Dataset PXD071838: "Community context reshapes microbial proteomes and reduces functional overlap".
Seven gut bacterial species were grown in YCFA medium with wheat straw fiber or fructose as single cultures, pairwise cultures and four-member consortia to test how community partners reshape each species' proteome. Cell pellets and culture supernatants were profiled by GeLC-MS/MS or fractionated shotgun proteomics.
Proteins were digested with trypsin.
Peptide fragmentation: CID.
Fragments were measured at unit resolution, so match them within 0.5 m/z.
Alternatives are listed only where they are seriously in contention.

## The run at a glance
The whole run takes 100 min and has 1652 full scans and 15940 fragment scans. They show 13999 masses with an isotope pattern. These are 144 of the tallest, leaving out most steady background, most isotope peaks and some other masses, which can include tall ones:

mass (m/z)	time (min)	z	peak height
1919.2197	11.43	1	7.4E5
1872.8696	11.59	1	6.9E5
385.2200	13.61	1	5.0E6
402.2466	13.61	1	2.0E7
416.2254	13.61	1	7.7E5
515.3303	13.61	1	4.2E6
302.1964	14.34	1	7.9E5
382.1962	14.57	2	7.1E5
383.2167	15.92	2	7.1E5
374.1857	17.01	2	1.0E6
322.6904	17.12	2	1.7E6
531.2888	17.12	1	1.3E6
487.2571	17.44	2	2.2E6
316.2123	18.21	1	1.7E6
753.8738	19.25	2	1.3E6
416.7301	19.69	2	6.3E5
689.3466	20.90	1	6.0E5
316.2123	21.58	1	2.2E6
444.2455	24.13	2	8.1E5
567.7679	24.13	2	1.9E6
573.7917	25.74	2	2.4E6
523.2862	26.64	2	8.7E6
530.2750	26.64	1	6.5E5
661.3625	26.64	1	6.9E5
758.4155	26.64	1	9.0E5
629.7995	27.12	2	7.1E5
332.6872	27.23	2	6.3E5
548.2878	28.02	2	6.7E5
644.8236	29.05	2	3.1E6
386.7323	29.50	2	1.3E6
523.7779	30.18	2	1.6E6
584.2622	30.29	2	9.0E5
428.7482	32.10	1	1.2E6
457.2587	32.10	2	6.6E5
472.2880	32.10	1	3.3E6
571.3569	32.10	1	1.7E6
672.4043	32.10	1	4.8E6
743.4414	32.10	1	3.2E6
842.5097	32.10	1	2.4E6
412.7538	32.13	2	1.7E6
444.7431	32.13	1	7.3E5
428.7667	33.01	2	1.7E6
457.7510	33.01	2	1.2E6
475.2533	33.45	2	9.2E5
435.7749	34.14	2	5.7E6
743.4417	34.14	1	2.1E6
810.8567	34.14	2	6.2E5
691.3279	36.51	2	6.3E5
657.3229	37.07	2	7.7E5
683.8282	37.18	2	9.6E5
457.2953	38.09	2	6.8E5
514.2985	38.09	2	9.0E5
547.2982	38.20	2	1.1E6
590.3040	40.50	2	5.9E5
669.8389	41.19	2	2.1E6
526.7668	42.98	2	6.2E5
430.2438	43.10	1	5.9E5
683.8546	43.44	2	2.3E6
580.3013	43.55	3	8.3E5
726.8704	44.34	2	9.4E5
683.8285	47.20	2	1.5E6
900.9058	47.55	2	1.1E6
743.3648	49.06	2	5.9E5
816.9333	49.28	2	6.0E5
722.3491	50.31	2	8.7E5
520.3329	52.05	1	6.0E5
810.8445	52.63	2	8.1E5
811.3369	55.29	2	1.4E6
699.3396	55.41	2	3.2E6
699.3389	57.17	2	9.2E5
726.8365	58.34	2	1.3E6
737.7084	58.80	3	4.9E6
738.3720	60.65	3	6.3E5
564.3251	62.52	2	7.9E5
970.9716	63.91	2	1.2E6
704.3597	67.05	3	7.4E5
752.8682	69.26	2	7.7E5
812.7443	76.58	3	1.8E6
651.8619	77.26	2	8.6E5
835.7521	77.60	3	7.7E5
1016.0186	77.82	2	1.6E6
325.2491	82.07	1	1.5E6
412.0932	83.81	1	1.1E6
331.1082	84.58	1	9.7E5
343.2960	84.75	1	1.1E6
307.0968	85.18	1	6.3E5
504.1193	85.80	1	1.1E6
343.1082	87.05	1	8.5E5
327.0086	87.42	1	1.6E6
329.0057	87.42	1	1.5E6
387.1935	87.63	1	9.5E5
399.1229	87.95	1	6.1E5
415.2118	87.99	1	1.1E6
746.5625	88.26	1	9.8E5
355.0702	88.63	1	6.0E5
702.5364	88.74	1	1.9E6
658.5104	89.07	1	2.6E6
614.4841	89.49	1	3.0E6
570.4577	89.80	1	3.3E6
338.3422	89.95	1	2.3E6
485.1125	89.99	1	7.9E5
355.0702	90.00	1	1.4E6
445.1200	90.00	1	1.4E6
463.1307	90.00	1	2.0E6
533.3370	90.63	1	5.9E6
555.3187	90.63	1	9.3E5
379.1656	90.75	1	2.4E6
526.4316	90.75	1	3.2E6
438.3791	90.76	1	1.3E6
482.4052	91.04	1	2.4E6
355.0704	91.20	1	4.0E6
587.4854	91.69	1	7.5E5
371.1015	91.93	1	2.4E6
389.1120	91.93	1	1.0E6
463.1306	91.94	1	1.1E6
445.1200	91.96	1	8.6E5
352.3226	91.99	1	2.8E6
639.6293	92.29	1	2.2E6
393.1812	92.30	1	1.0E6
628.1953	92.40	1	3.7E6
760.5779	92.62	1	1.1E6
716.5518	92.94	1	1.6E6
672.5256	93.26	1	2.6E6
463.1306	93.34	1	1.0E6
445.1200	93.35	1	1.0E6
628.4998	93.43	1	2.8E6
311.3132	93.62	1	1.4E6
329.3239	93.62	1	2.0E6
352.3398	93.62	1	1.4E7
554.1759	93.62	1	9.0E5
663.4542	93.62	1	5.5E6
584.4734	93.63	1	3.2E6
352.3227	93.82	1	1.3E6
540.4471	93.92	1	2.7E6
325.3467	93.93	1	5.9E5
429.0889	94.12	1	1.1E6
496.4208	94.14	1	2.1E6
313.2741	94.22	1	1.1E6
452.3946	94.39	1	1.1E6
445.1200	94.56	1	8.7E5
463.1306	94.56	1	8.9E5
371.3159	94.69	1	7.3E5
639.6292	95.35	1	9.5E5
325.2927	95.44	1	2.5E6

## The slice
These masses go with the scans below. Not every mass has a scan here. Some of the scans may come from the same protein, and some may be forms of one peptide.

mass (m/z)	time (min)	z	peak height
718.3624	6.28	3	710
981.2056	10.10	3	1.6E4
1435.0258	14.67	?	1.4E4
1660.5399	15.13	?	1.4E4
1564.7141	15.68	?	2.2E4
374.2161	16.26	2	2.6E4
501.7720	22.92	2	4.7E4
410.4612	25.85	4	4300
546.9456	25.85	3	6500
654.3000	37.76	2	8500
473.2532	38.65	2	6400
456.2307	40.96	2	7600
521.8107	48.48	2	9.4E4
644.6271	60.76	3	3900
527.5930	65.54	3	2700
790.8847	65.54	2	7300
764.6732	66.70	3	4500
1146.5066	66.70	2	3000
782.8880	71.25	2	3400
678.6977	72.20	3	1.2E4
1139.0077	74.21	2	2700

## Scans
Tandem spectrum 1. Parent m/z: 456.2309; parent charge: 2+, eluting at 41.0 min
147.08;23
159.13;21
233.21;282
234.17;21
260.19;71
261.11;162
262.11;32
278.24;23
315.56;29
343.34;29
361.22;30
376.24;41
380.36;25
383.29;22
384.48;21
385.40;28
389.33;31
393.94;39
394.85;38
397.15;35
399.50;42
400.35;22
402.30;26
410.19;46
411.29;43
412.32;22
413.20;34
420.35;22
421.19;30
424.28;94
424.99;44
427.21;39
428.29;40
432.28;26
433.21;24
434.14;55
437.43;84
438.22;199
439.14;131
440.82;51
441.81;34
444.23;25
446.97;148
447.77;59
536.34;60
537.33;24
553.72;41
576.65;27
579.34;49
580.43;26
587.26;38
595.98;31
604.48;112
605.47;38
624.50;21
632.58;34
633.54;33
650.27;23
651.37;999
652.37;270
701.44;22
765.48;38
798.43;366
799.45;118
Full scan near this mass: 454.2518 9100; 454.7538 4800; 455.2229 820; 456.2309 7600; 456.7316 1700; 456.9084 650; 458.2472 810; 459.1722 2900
Peak identities: 651.37 y5; 798.43 y6; 233.21 a2; 652.37 b5; 261.11 b2; 799.45 y6 isotope; 260.19 y2; 536.34 y4; 376.24 b3; 765.48 b6; 389.33 y3; 537.33 y4 isotope; 147.08 y1
Proposed peptide: IFDM[Oxidation]ELK
Confidence: 99%

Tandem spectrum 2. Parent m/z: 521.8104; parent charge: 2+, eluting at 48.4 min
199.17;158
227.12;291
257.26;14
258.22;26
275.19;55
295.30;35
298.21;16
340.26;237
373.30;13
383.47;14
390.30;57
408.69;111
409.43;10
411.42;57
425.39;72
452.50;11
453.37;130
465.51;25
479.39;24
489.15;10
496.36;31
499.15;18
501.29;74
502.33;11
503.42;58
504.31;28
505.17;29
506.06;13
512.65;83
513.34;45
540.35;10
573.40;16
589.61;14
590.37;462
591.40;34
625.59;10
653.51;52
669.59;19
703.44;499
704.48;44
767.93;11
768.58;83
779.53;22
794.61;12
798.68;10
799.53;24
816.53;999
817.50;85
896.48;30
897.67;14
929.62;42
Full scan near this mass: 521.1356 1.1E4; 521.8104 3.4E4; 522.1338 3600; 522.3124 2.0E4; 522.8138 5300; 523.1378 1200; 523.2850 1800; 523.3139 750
Peak identities: 816.53 y7; 703.44 y6; 590.37 y5; 227.12 b2; 340.26 b3; 199.17 a2; 453.37 b4; 408.69 y7++; 817.50 y7 isotope; 512.65 p-H2O++; 768.58 b7; 501.29 y4-H2O; 425.39 a4; 390.30 y3; 275.19 y2; 653.51 b6; 704.48 y6 isotope; 929.62 y8; 591.40 y5 isotope; 496.36 a5; 896.48 b8; 258.22 y2-NH3; 465.51 y8++; 799.53 y7-NH3; 897.67 b8 isotope
Proposed peptide: ILLLAEDQK
Confidence: 99%

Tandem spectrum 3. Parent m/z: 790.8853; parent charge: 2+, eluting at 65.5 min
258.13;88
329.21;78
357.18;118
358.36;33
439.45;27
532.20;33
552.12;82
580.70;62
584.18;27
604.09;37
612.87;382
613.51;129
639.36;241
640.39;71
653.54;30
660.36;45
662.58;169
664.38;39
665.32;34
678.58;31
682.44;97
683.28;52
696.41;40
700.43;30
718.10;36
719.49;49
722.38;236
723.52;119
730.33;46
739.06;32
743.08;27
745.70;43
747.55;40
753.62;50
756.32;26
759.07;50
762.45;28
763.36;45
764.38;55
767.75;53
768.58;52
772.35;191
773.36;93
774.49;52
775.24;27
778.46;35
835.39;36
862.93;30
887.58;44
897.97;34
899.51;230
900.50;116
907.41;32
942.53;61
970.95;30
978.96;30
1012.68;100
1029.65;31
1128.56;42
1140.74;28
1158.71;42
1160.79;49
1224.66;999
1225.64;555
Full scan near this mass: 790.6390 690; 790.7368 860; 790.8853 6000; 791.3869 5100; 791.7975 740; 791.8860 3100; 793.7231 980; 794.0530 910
Peak identities: 1224.66 y10; 1225.64 y10 isotope; 612.87 y10++; 639.36 y5; 899.51 y7; 662.58 y11++; 357.18 b4; 900.50 y7 isotope; 1012.68 y8; 682.44 b7; 258.13 b3; 552.12 y4; 329.21 a4; 640.39 y5 isotope; 942.53 b9; 683.28 b7 isotope; 1158.71 b11; 664.38 b7-H2O; 358.36 b4 isotope; 1029.65 b10
Proposed peptide: AGEVPDILFSETM[Oxidation]R
Confidence: 99%

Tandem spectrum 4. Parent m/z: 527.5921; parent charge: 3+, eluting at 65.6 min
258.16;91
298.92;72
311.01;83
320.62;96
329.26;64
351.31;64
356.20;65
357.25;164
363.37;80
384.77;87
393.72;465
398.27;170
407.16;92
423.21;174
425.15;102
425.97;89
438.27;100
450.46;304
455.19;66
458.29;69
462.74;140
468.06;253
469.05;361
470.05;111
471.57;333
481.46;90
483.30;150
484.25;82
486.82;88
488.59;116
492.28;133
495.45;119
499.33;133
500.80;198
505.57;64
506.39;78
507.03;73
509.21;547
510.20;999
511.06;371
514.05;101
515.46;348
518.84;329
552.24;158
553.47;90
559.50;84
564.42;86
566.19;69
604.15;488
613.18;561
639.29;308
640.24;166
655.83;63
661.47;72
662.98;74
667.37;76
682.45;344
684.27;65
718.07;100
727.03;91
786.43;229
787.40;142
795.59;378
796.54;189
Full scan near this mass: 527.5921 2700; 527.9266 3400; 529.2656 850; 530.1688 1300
Same neutral mass as scan 3, at another charge and at about the same time. The peaks in common include that scan's b3, b4, b7, y4, y5 and y10++.
Peak identities: 613.18 y10++; 393.72 y6++; 795.59 b8; 515.46 b10++; 682.45 b7; 471.57 b9++; 639.29 y5; 450.46 y7++; 786.43 y6; 796.54 b8 isotope; 423.21 y3; 398.27 b8++; 640.24 y5 isotope; 357.25 b4; 552.24 y4; 787.40 y6 isotope; 258.16 b3; 727.03 y12++; 564.42 y9++; 506.39 b10-H2O++; 329.26 a4
Proposed peptide: AGEVPDILFSETM[Oxidation]R
Confidence: 99%

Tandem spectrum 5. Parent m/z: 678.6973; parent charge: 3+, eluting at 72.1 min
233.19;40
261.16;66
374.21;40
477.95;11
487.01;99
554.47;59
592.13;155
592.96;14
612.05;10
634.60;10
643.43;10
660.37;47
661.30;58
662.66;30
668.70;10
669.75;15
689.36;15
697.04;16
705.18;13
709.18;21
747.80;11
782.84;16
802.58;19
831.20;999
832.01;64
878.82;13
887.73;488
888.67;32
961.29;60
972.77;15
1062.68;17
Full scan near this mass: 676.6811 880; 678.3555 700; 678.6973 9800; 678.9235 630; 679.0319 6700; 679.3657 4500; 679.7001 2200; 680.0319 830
Peak identities: 831.20 y15++; 887.73 y16++; 592.13 y16+++; 487.01 y9++; 261.16 b2; 961.29 y17++; 554.47 y15+++; 233.19 a2; 374.21 b3; 709.18 y13++
Proposed peptide: IFLPFVDDDPKTAEVISK
Confidence: 90%

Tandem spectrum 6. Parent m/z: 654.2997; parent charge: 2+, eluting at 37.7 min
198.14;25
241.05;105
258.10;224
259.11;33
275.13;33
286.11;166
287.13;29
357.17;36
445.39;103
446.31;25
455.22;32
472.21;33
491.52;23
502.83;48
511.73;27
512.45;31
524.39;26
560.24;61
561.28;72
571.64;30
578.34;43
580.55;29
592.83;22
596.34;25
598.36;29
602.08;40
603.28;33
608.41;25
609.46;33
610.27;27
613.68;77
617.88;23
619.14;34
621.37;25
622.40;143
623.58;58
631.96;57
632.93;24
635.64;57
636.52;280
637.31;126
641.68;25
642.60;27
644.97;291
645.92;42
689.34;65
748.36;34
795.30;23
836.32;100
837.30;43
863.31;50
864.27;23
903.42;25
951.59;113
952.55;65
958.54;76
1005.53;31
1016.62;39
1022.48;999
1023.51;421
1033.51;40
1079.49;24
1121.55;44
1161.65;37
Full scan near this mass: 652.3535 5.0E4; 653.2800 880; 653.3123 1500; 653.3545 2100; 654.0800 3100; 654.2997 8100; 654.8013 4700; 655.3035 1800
Peak identities: 1022.48 y9; 1023.51 y9 isotope; 644.97 p-H2O++; 258.10 a2 or y2-NH3; 286.11 b2; 951.59 y8; 445.39 y4; 836.32 y7; 561.28 y10++; 952.55 y8 isotope; 689.34 y6; 560.24 y5; 863.31 b7; 1121.55 y10; 837.30 y7 isotope; 1033.51 b9; 357.17 b3; 748.36 b6; 275.13 y2; 472.21 b4; 511.73 y9++; 446.31 y4 isotope; 864.27 b7 isotope
Proposed peptide: WVADM[Oxidation]EDGLQK
Confidence: 99%

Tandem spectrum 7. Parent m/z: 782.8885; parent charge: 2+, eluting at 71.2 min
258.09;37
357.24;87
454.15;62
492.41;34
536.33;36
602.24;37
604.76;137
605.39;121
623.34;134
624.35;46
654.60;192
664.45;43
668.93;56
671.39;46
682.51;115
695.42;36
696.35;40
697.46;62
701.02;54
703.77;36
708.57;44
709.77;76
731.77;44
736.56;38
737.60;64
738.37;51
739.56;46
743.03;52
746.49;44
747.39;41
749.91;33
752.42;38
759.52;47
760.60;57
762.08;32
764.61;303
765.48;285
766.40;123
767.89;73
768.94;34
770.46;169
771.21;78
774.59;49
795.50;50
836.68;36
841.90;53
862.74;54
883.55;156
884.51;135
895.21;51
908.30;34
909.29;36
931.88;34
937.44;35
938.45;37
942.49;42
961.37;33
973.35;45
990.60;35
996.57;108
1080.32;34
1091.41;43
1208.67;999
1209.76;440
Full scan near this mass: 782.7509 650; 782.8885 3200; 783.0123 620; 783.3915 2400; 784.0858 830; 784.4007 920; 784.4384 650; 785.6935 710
Compared with scan 4, this peptide measures about 15.99 Da lighter. Shared peaks include scan 4's b3, b4, b7 and b8. Shifted by that mass, divided by the ion's charge: scan 4's y4 to 536.33, y5 to 623.34, y6 to 770.46, y10++ to 604.76.
Peak identities: 1208.67 y10; 1209.76 y10 isotope; 654.60 y11++; 770.46 y6; 883.55 y7; 604.76 y10++; 623.34 y5; 682.51 b7; 996.57 y8; 357.24 b4; 795.50 b8; 624.35 y5 isotope; 664.45 b7-H2O; 942.49 b9; 752.42 y6-H2O; 258.09 b3; 536.33 y4
Proposed peptide: AGEVPDILFSETMR
Confidence: 99%

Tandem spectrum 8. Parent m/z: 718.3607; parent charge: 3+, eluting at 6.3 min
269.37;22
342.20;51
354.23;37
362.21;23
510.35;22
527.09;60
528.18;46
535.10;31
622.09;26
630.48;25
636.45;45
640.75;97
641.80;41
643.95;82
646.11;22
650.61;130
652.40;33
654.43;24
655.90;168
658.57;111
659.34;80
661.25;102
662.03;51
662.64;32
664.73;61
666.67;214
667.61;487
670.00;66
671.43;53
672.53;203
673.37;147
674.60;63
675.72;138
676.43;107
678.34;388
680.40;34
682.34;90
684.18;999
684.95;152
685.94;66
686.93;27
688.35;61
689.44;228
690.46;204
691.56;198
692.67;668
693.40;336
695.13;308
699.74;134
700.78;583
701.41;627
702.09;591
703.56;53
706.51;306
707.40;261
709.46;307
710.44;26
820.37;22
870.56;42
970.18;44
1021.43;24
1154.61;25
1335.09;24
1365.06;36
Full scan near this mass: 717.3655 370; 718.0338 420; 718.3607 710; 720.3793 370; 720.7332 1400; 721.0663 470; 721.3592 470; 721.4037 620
Peak identities: -
Proposed peptide: not identified

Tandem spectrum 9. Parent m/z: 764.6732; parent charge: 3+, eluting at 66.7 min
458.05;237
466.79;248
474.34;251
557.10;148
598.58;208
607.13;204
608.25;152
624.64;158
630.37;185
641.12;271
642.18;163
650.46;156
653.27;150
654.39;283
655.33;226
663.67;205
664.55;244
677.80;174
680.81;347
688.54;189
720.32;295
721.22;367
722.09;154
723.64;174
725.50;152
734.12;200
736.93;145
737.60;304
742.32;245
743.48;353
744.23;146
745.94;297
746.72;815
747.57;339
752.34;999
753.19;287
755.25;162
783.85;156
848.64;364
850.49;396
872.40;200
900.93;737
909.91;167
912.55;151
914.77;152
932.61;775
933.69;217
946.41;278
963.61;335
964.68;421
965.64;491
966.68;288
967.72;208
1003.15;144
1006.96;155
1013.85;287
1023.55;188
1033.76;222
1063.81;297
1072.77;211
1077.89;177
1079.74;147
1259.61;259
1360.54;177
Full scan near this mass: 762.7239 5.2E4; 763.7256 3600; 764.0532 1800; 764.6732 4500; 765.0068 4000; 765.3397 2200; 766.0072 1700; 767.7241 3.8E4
Peak identities: 932.61 y8; 900.93 b15-H2O++; 680.81 b11++; 654.39 b5; 1259.61 b10; 474.34 y4; 1033.76 y9; 933.69 y8 isotope; 872.40 b7; 688.54 y6; 630.37 b10++; 1360.54 b11; 909.91 b15++; 725.50 b6; 1003.15 b17++
Proposed peptide: TM[Oxidation]FEEAM[Oxidation]EEETPFTIGELR
Confidence: 90%

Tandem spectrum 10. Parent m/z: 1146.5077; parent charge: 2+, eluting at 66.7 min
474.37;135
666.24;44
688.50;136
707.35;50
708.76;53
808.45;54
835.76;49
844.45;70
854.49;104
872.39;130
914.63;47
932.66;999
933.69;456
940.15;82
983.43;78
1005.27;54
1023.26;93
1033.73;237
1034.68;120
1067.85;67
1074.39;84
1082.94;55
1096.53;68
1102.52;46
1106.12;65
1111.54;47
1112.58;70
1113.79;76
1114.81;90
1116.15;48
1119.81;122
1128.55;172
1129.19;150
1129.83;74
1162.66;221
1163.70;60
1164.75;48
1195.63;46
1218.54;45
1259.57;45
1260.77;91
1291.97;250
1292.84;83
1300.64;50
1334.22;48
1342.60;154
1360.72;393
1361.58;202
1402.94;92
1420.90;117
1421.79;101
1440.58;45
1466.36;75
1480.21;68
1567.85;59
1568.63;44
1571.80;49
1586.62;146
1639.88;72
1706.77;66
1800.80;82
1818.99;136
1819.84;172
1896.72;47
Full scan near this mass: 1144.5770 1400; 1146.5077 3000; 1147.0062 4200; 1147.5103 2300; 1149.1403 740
The same neutral mass as scan 9, in a different charge state and at about the same time. Shared peaks include that scan's b7, b10, b11, y4, y6, y8 and y9.
Peak identities: 932.66 y8; 933.69 y8 isotope; 1360.72 b11; 1291.97 y11; 1033.73 y9; 1162.66 y10; 1361.58 b11 isotope; 1819.84 b15 isotope; 1342.60 b11-H2O; 1586.62 b13-H2O; 688.50 y6; 1818.99 b15; 474.37 y4; 872.39 b7; 1034.68 y9 isotope; 1420.90 y12; 854.49 b7-H2O; 1421.79 y12 isotope; 1402.94 y12-H2O; 1292.84 y11 isotope; 940.15 y16-H2O++; 1800.80 b15-H2O; 983.43 b8-H2O; 1112.58 b9-H2O; 844.45 a7; 1163.70 y10 isotope; 1567.85 y13; 707.35 b6-H2O; 835.76 y7; 914.63 y8-H2O; 1102.52 a9; 1259.57 b10
Proposed peptide: TM[Oxidation]FEEAM[Oxidation]EEETPFTIGELR
Confidence: 99%

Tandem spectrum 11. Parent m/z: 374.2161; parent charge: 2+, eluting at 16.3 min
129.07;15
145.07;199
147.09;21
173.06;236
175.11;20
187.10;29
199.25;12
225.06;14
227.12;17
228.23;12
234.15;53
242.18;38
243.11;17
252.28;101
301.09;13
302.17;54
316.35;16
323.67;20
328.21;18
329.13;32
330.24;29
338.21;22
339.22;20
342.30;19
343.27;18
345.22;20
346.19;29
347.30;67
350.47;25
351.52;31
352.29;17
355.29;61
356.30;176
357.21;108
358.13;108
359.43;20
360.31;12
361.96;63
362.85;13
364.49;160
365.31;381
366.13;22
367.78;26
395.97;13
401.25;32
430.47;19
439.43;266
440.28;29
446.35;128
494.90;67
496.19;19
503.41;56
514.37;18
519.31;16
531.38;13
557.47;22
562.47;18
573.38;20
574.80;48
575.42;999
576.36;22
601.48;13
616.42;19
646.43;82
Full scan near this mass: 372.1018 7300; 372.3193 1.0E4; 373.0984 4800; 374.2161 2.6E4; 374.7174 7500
Peak identities: 575.42 y5; 365.31 p-H2O++; 173.06 b2; 145.07 a2; 446.35 y4; 646.43 y6; 347.30 y3; 302.17 b3; 234.15 y2; 401.25 b4; 576.36 y5 isotope; 557.47 y5-H2O; 147.09 y1; 573.38 a6
Proposed peptide: TAEVISK
Confidence: 95%

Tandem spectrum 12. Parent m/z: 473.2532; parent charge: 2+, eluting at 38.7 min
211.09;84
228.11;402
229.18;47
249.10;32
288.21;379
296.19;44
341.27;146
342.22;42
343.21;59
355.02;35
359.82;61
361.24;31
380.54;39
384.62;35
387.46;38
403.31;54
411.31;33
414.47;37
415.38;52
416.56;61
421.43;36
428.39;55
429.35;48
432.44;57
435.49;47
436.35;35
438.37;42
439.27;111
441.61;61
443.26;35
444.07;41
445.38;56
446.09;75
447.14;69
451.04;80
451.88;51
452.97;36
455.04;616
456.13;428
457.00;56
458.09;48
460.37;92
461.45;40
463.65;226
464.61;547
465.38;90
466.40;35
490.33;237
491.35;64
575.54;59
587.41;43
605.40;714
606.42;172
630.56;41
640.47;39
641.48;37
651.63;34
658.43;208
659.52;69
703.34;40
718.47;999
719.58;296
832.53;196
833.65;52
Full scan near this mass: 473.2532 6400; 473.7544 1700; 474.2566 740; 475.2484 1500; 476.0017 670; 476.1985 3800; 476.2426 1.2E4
Peak identities: 718.47 y6; 605.40 y5; 464.61 p-H2O++; 228.11 b2; 288.21 y2; 719.58 y6 isotope; 490.33 y4; 658.43 b6; 832.53 y7; 606.42 y5 isotope; 341.27 b3; 439.27 b4-NH3; 211.09 b2-NH3; 659.52 b6 isotope; 491.35 y4 isotope; 403.31 y3; 833.65 y7 isotope; 587.41 y5-H2O; 438.37 b4-H2O
Proposed peptide: INIDSDLR
Confidence: 99%

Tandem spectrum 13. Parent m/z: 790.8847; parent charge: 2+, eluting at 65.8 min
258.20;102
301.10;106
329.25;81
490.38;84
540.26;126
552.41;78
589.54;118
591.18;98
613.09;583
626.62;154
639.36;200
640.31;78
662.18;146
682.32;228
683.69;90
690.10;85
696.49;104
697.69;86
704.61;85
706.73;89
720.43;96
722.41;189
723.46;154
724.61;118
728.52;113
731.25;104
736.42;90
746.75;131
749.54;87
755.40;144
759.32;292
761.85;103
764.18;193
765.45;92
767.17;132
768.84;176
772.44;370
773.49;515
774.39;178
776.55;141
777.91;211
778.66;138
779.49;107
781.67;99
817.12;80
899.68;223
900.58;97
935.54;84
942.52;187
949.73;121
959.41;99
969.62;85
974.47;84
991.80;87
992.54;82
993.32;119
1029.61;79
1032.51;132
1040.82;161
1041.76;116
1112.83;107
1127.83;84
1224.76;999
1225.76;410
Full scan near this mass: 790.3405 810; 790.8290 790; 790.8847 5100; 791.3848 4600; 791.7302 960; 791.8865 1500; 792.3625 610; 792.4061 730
Same neutral mass as scan 4, at another charge and at about the same time. Recurring here: that scan's b3, b7, y4, y5 and y10++.
Peak identities: 1224.76 y10; 613.09 y10++; 1225.76 y10 isotope; 682.32 b7; 899.68 y7; 639.36 y5; 942.52 b9; 755.40 y13++; 258.20 b3; 900.58 y7 isotope; 329.25 a4; 1029.61 b10; 640.31 y5 isotope; 552.41 y4
Proposed peptide: AGEVPDILFSETM[Oxidation]R
Confidence: 99%

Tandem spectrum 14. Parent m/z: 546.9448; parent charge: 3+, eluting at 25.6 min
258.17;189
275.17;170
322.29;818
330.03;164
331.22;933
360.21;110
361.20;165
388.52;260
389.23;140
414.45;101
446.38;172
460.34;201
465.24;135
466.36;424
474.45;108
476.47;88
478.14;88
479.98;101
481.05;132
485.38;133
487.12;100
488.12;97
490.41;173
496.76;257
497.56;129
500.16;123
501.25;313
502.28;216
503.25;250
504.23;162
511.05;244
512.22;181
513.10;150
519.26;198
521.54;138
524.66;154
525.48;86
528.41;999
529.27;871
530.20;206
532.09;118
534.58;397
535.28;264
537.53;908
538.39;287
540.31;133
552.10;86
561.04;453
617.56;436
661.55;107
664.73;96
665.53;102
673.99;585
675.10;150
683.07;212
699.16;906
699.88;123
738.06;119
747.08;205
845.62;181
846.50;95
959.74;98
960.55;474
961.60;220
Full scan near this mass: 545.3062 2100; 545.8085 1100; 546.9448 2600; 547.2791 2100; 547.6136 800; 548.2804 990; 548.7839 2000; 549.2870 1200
Peak identities: 331.22 y5++; 699.16 y11++; 673.99 b11-H2O++; 561.04 y9++; 617.56 y10++; 466.36 y11+++; 501.25 b4-H2O; 496.76 y8++; 683.07 b11++; 519.26 b4; 446.38 y7++; 275.17 y2; 661.55 y5
Proposed peptide: ELYIKTDDEKEQK
Confidence: 99%

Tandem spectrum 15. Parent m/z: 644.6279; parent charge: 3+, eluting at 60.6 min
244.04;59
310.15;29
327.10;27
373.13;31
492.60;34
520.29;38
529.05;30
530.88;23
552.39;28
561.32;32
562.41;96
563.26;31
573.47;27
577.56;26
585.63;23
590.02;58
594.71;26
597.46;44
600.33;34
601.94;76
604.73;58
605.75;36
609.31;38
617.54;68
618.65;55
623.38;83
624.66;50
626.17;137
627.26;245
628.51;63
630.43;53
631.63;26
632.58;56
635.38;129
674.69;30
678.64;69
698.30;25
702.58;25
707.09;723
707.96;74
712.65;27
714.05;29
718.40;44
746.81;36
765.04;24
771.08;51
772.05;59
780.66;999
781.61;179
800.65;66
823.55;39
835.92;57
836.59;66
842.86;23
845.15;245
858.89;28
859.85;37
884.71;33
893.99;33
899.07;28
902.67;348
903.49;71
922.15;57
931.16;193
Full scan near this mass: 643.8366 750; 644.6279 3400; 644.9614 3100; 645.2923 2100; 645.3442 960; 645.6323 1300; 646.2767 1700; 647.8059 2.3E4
Peak identities: 780.66 y13++; 707.09 y12++; 902.67 y15++; 845.15 y14++; 931.16 y16++; 520.29 b5
Proposed peptide: AGDEFGFM[Oxidation]DELSNLKDK
Confidence: 99%

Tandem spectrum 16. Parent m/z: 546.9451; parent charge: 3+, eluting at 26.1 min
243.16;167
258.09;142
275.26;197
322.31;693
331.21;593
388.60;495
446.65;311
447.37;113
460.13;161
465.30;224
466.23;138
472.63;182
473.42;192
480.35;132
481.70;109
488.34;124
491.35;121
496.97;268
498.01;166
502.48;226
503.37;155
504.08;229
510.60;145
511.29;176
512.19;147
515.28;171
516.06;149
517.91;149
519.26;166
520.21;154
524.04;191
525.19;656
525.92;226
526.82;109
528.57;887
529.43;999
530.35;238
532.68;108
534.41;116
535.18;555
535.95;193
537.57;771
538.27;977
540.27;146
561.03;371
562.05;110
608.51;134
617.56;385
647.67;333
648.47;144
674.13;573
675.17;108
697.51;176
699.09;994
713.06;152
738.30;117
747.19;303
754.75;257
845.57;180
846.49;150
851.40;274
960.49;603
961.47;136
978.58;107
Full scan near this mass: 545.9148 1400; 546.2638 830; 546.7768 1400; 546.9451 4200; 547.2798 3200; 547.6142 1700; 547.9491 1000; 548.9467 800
The same precursor as scan 14. Shared peaks include that scan's b4, y2, y5++, y7++, y8++, y9++, y10++ and y11++.
Peak identities: 699.09 y11++; 331.21 y5++; 388.60 y6++; 617.56 y10++; 561.03 y9++; 446.65 y7++; 747.19 b12++; 496.97 y8++; 275.26 y2; 515.28 y4-NH3; 243.16 b2; 519.26 b4; 978.58 b8
Proposed peptide: ELYIKTDDEKEQK
Confidence: 99%

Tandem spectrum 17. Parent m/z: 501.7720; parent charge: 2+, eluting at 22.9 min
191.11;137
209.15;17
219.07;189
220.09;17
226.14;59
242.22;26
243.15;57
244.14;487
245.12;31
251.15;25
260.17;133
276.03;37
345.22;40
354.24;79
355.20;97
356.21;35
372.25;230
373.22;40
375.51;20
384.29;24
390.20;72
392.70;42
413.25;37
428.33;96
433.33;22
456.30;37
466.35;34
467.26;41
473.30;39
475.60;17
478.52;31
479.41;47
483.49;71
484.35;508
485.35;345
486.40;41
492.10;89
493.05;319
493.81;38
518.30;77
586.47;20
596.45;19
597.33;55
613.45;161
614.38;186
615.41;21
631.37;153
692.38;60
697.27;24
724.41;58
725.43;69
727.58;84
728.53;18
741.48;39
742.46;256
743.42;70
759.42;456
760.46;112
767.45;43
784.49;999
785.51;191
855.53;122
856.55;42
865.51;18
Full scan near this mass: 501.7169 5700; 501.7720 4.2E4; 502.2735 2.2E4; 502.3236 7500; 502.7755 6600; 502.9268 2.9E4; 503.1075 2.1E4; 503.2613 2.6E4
Peak identities: 784.49 y7; 244.14 y2; 759.42 b7; 485.35 y4; 493.05 p-H2O++; 742.46 b7-NH3; 372.25 y3; 785.51 y7 isotope; 219.07 b2; 614.38 b6-NH3; 613.45 y5; 631.37 b6; 191.11 a2; 855.53 y8; 760.46 b7 isotope; 355.20 y3-NH3; 428.33 y8++; 727.58 y6; 354.24 y3-H2O; 518.30 b5; 390.20 b4; 743.42 b7-NH3 isotope; 226.14 y2-H2O; 767.45 y7-NH3; 486.40 y4 isotope; 741.48 b7-H2O; 615.41 b6-NH3 isotope; 728.53 y6 isotope
Proposed peptide: FAGNQIQPK
Confidence: 99%

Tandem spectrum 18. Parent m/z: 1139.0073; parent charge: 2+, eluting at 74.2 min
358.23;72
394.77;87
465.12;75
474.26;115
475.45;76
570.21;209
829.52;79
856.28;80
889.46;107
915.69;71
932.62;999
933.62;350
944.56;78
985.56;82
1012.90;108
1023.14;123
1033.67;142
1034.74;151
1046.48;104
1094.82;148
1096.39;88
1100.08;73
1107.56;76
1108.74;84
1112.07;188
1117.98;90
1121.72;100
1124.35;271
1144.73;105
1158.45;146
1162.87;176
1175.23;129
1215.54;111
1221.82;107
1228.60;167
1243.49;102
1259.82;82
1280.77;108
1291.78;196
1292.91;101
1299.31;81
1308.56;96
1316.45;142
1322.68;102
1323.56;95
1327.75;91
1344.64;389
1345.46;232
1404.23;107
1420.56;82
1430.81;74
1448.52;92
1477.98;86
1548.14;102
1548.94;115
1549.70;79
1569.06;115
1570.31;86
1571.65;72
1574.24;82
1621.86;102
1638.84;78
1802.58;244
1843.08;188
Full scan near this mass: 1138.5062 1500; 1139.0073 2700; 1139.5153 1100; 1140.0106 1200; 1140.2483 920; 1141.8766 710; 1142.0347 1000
Peak identities: 932.62 y8; 1344.64 b11; 933.62 y8 isotope; 1345.46 b11 isotope; 1291.78 y11; 1162.87 y10; 1033.67 y9; 474.26 y4; 1215.54 a10; 1144.73 y10-H2O; 1621.86 y14-NH3; 1243.49 b10; 1292.91 y11 isotope; 1096.39 b9-H2O; 1420.56 y12; 985.56 b8; 856.28 b7; 1638.84 y14; 1571.65 b13-NH3; 915.69 y8-NH3
Proposed peptide: TMFEEAM[Oxidation]EEETPFTIGELR selected as M+1
Confidence: 80%
Alternatives: TM[Oxidation]FEEAMEEETPFTIGELR selected as M+1 (prob. 5%)

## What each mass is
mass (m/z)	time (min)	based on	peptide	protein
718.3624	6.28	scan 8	no label	-
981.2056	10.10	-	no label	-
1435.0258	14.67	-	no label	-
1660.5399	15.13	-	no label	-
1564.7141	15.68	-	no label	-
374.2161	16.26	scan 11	TAEVISK	DUF4132 domain-containing protein (A0A1M5ZTS7)
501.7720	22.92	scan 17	FAGNQIQPK	DUF4132 domain-containing protein (A0A1M5ZTS7)
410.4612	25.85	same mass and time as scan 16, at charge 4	ELYIKTDDEKEQK	DUF4132 domain-containing protein (A0A1M5ZTS7)
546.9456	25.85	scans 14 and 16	ELYIKTDDEKEQK	DUF4132 domain-containing protein (A0A1M5ZTS7)
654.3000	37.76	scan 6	WVADM[Oxidation]EDGLQK	DUF4132 domain-containing protein (A0A1M5ZTS7)
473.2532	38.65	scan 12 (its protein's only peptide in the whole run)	INIDSDLR	Fructose-bisphosphate aldolase (A0A1M5ZZD1) (rests on one peptide)
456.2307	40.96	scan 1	IFDM[Oxidation]ELK	DUF4132 domain-containing protein (A0A1M5ZTS7)
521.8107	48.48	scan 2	ILLLAEDQK	DUF4132 domain-containing protein (A0A1M5ZTS7)
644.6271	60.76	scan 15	AGDEFGFM[Oxidation]DELSNLKDK	DUF4132 domain-containing protein (A0A1M5ZTS7)
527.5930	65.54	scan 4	AGEVPDILFSETM[Oxidation]R	DUF4132 domain-containing protein (A0A1M5ZTS7)
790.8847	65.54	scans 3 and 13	AGEVPDILFSETM[Oxidation]R	DUF4132 domain-containing protein (A0A1M5ZTS7)
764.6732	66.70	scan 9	TM[Oxidation]FEEAM[Oxidation]EEETPFTIGELR	DUF4132 domain-containing protein (A0A1M5ZTS7)
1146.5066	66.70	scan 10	TM[Oxidation]FEEAM[Oxidation]EEETPFTIGELR	DUF4132 domain-containing protein (A0A1M5ZTS7)
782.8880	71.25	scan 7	AGEVPDILFSETMR	DUF4132 domain-containing protein (A0A1M5ZTS7)
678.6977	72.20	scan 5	IFLPFVDDDPKTAEVISK	DUF4132 domain-containing protein (A0A1M5ZTS7)
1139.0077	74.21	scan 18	TMFEEAM[Oxidation]EEETPFTIGELR selected as M+1 (site uncertain)	DUF4132 domain-containing protein (A0A1M5ZTS7)

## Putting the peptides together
- Scans 1, 2, 3, 4, 5, 6, 7, 9, 10, 11, 13, 14, 15, 16, 17 and 18: 10 peptides of DUF4132 domain-containing protein (SAMN02745229_02635, A0A1M5ZTS7, Butyrivibrio fibrisolvens). These scans cover residues 1395-1413, 1432-1448, 1472-1478, 1487-1499, 1504-1512, 1523-1533, 1577-1590 and 1678-1704 of its 1716 residues.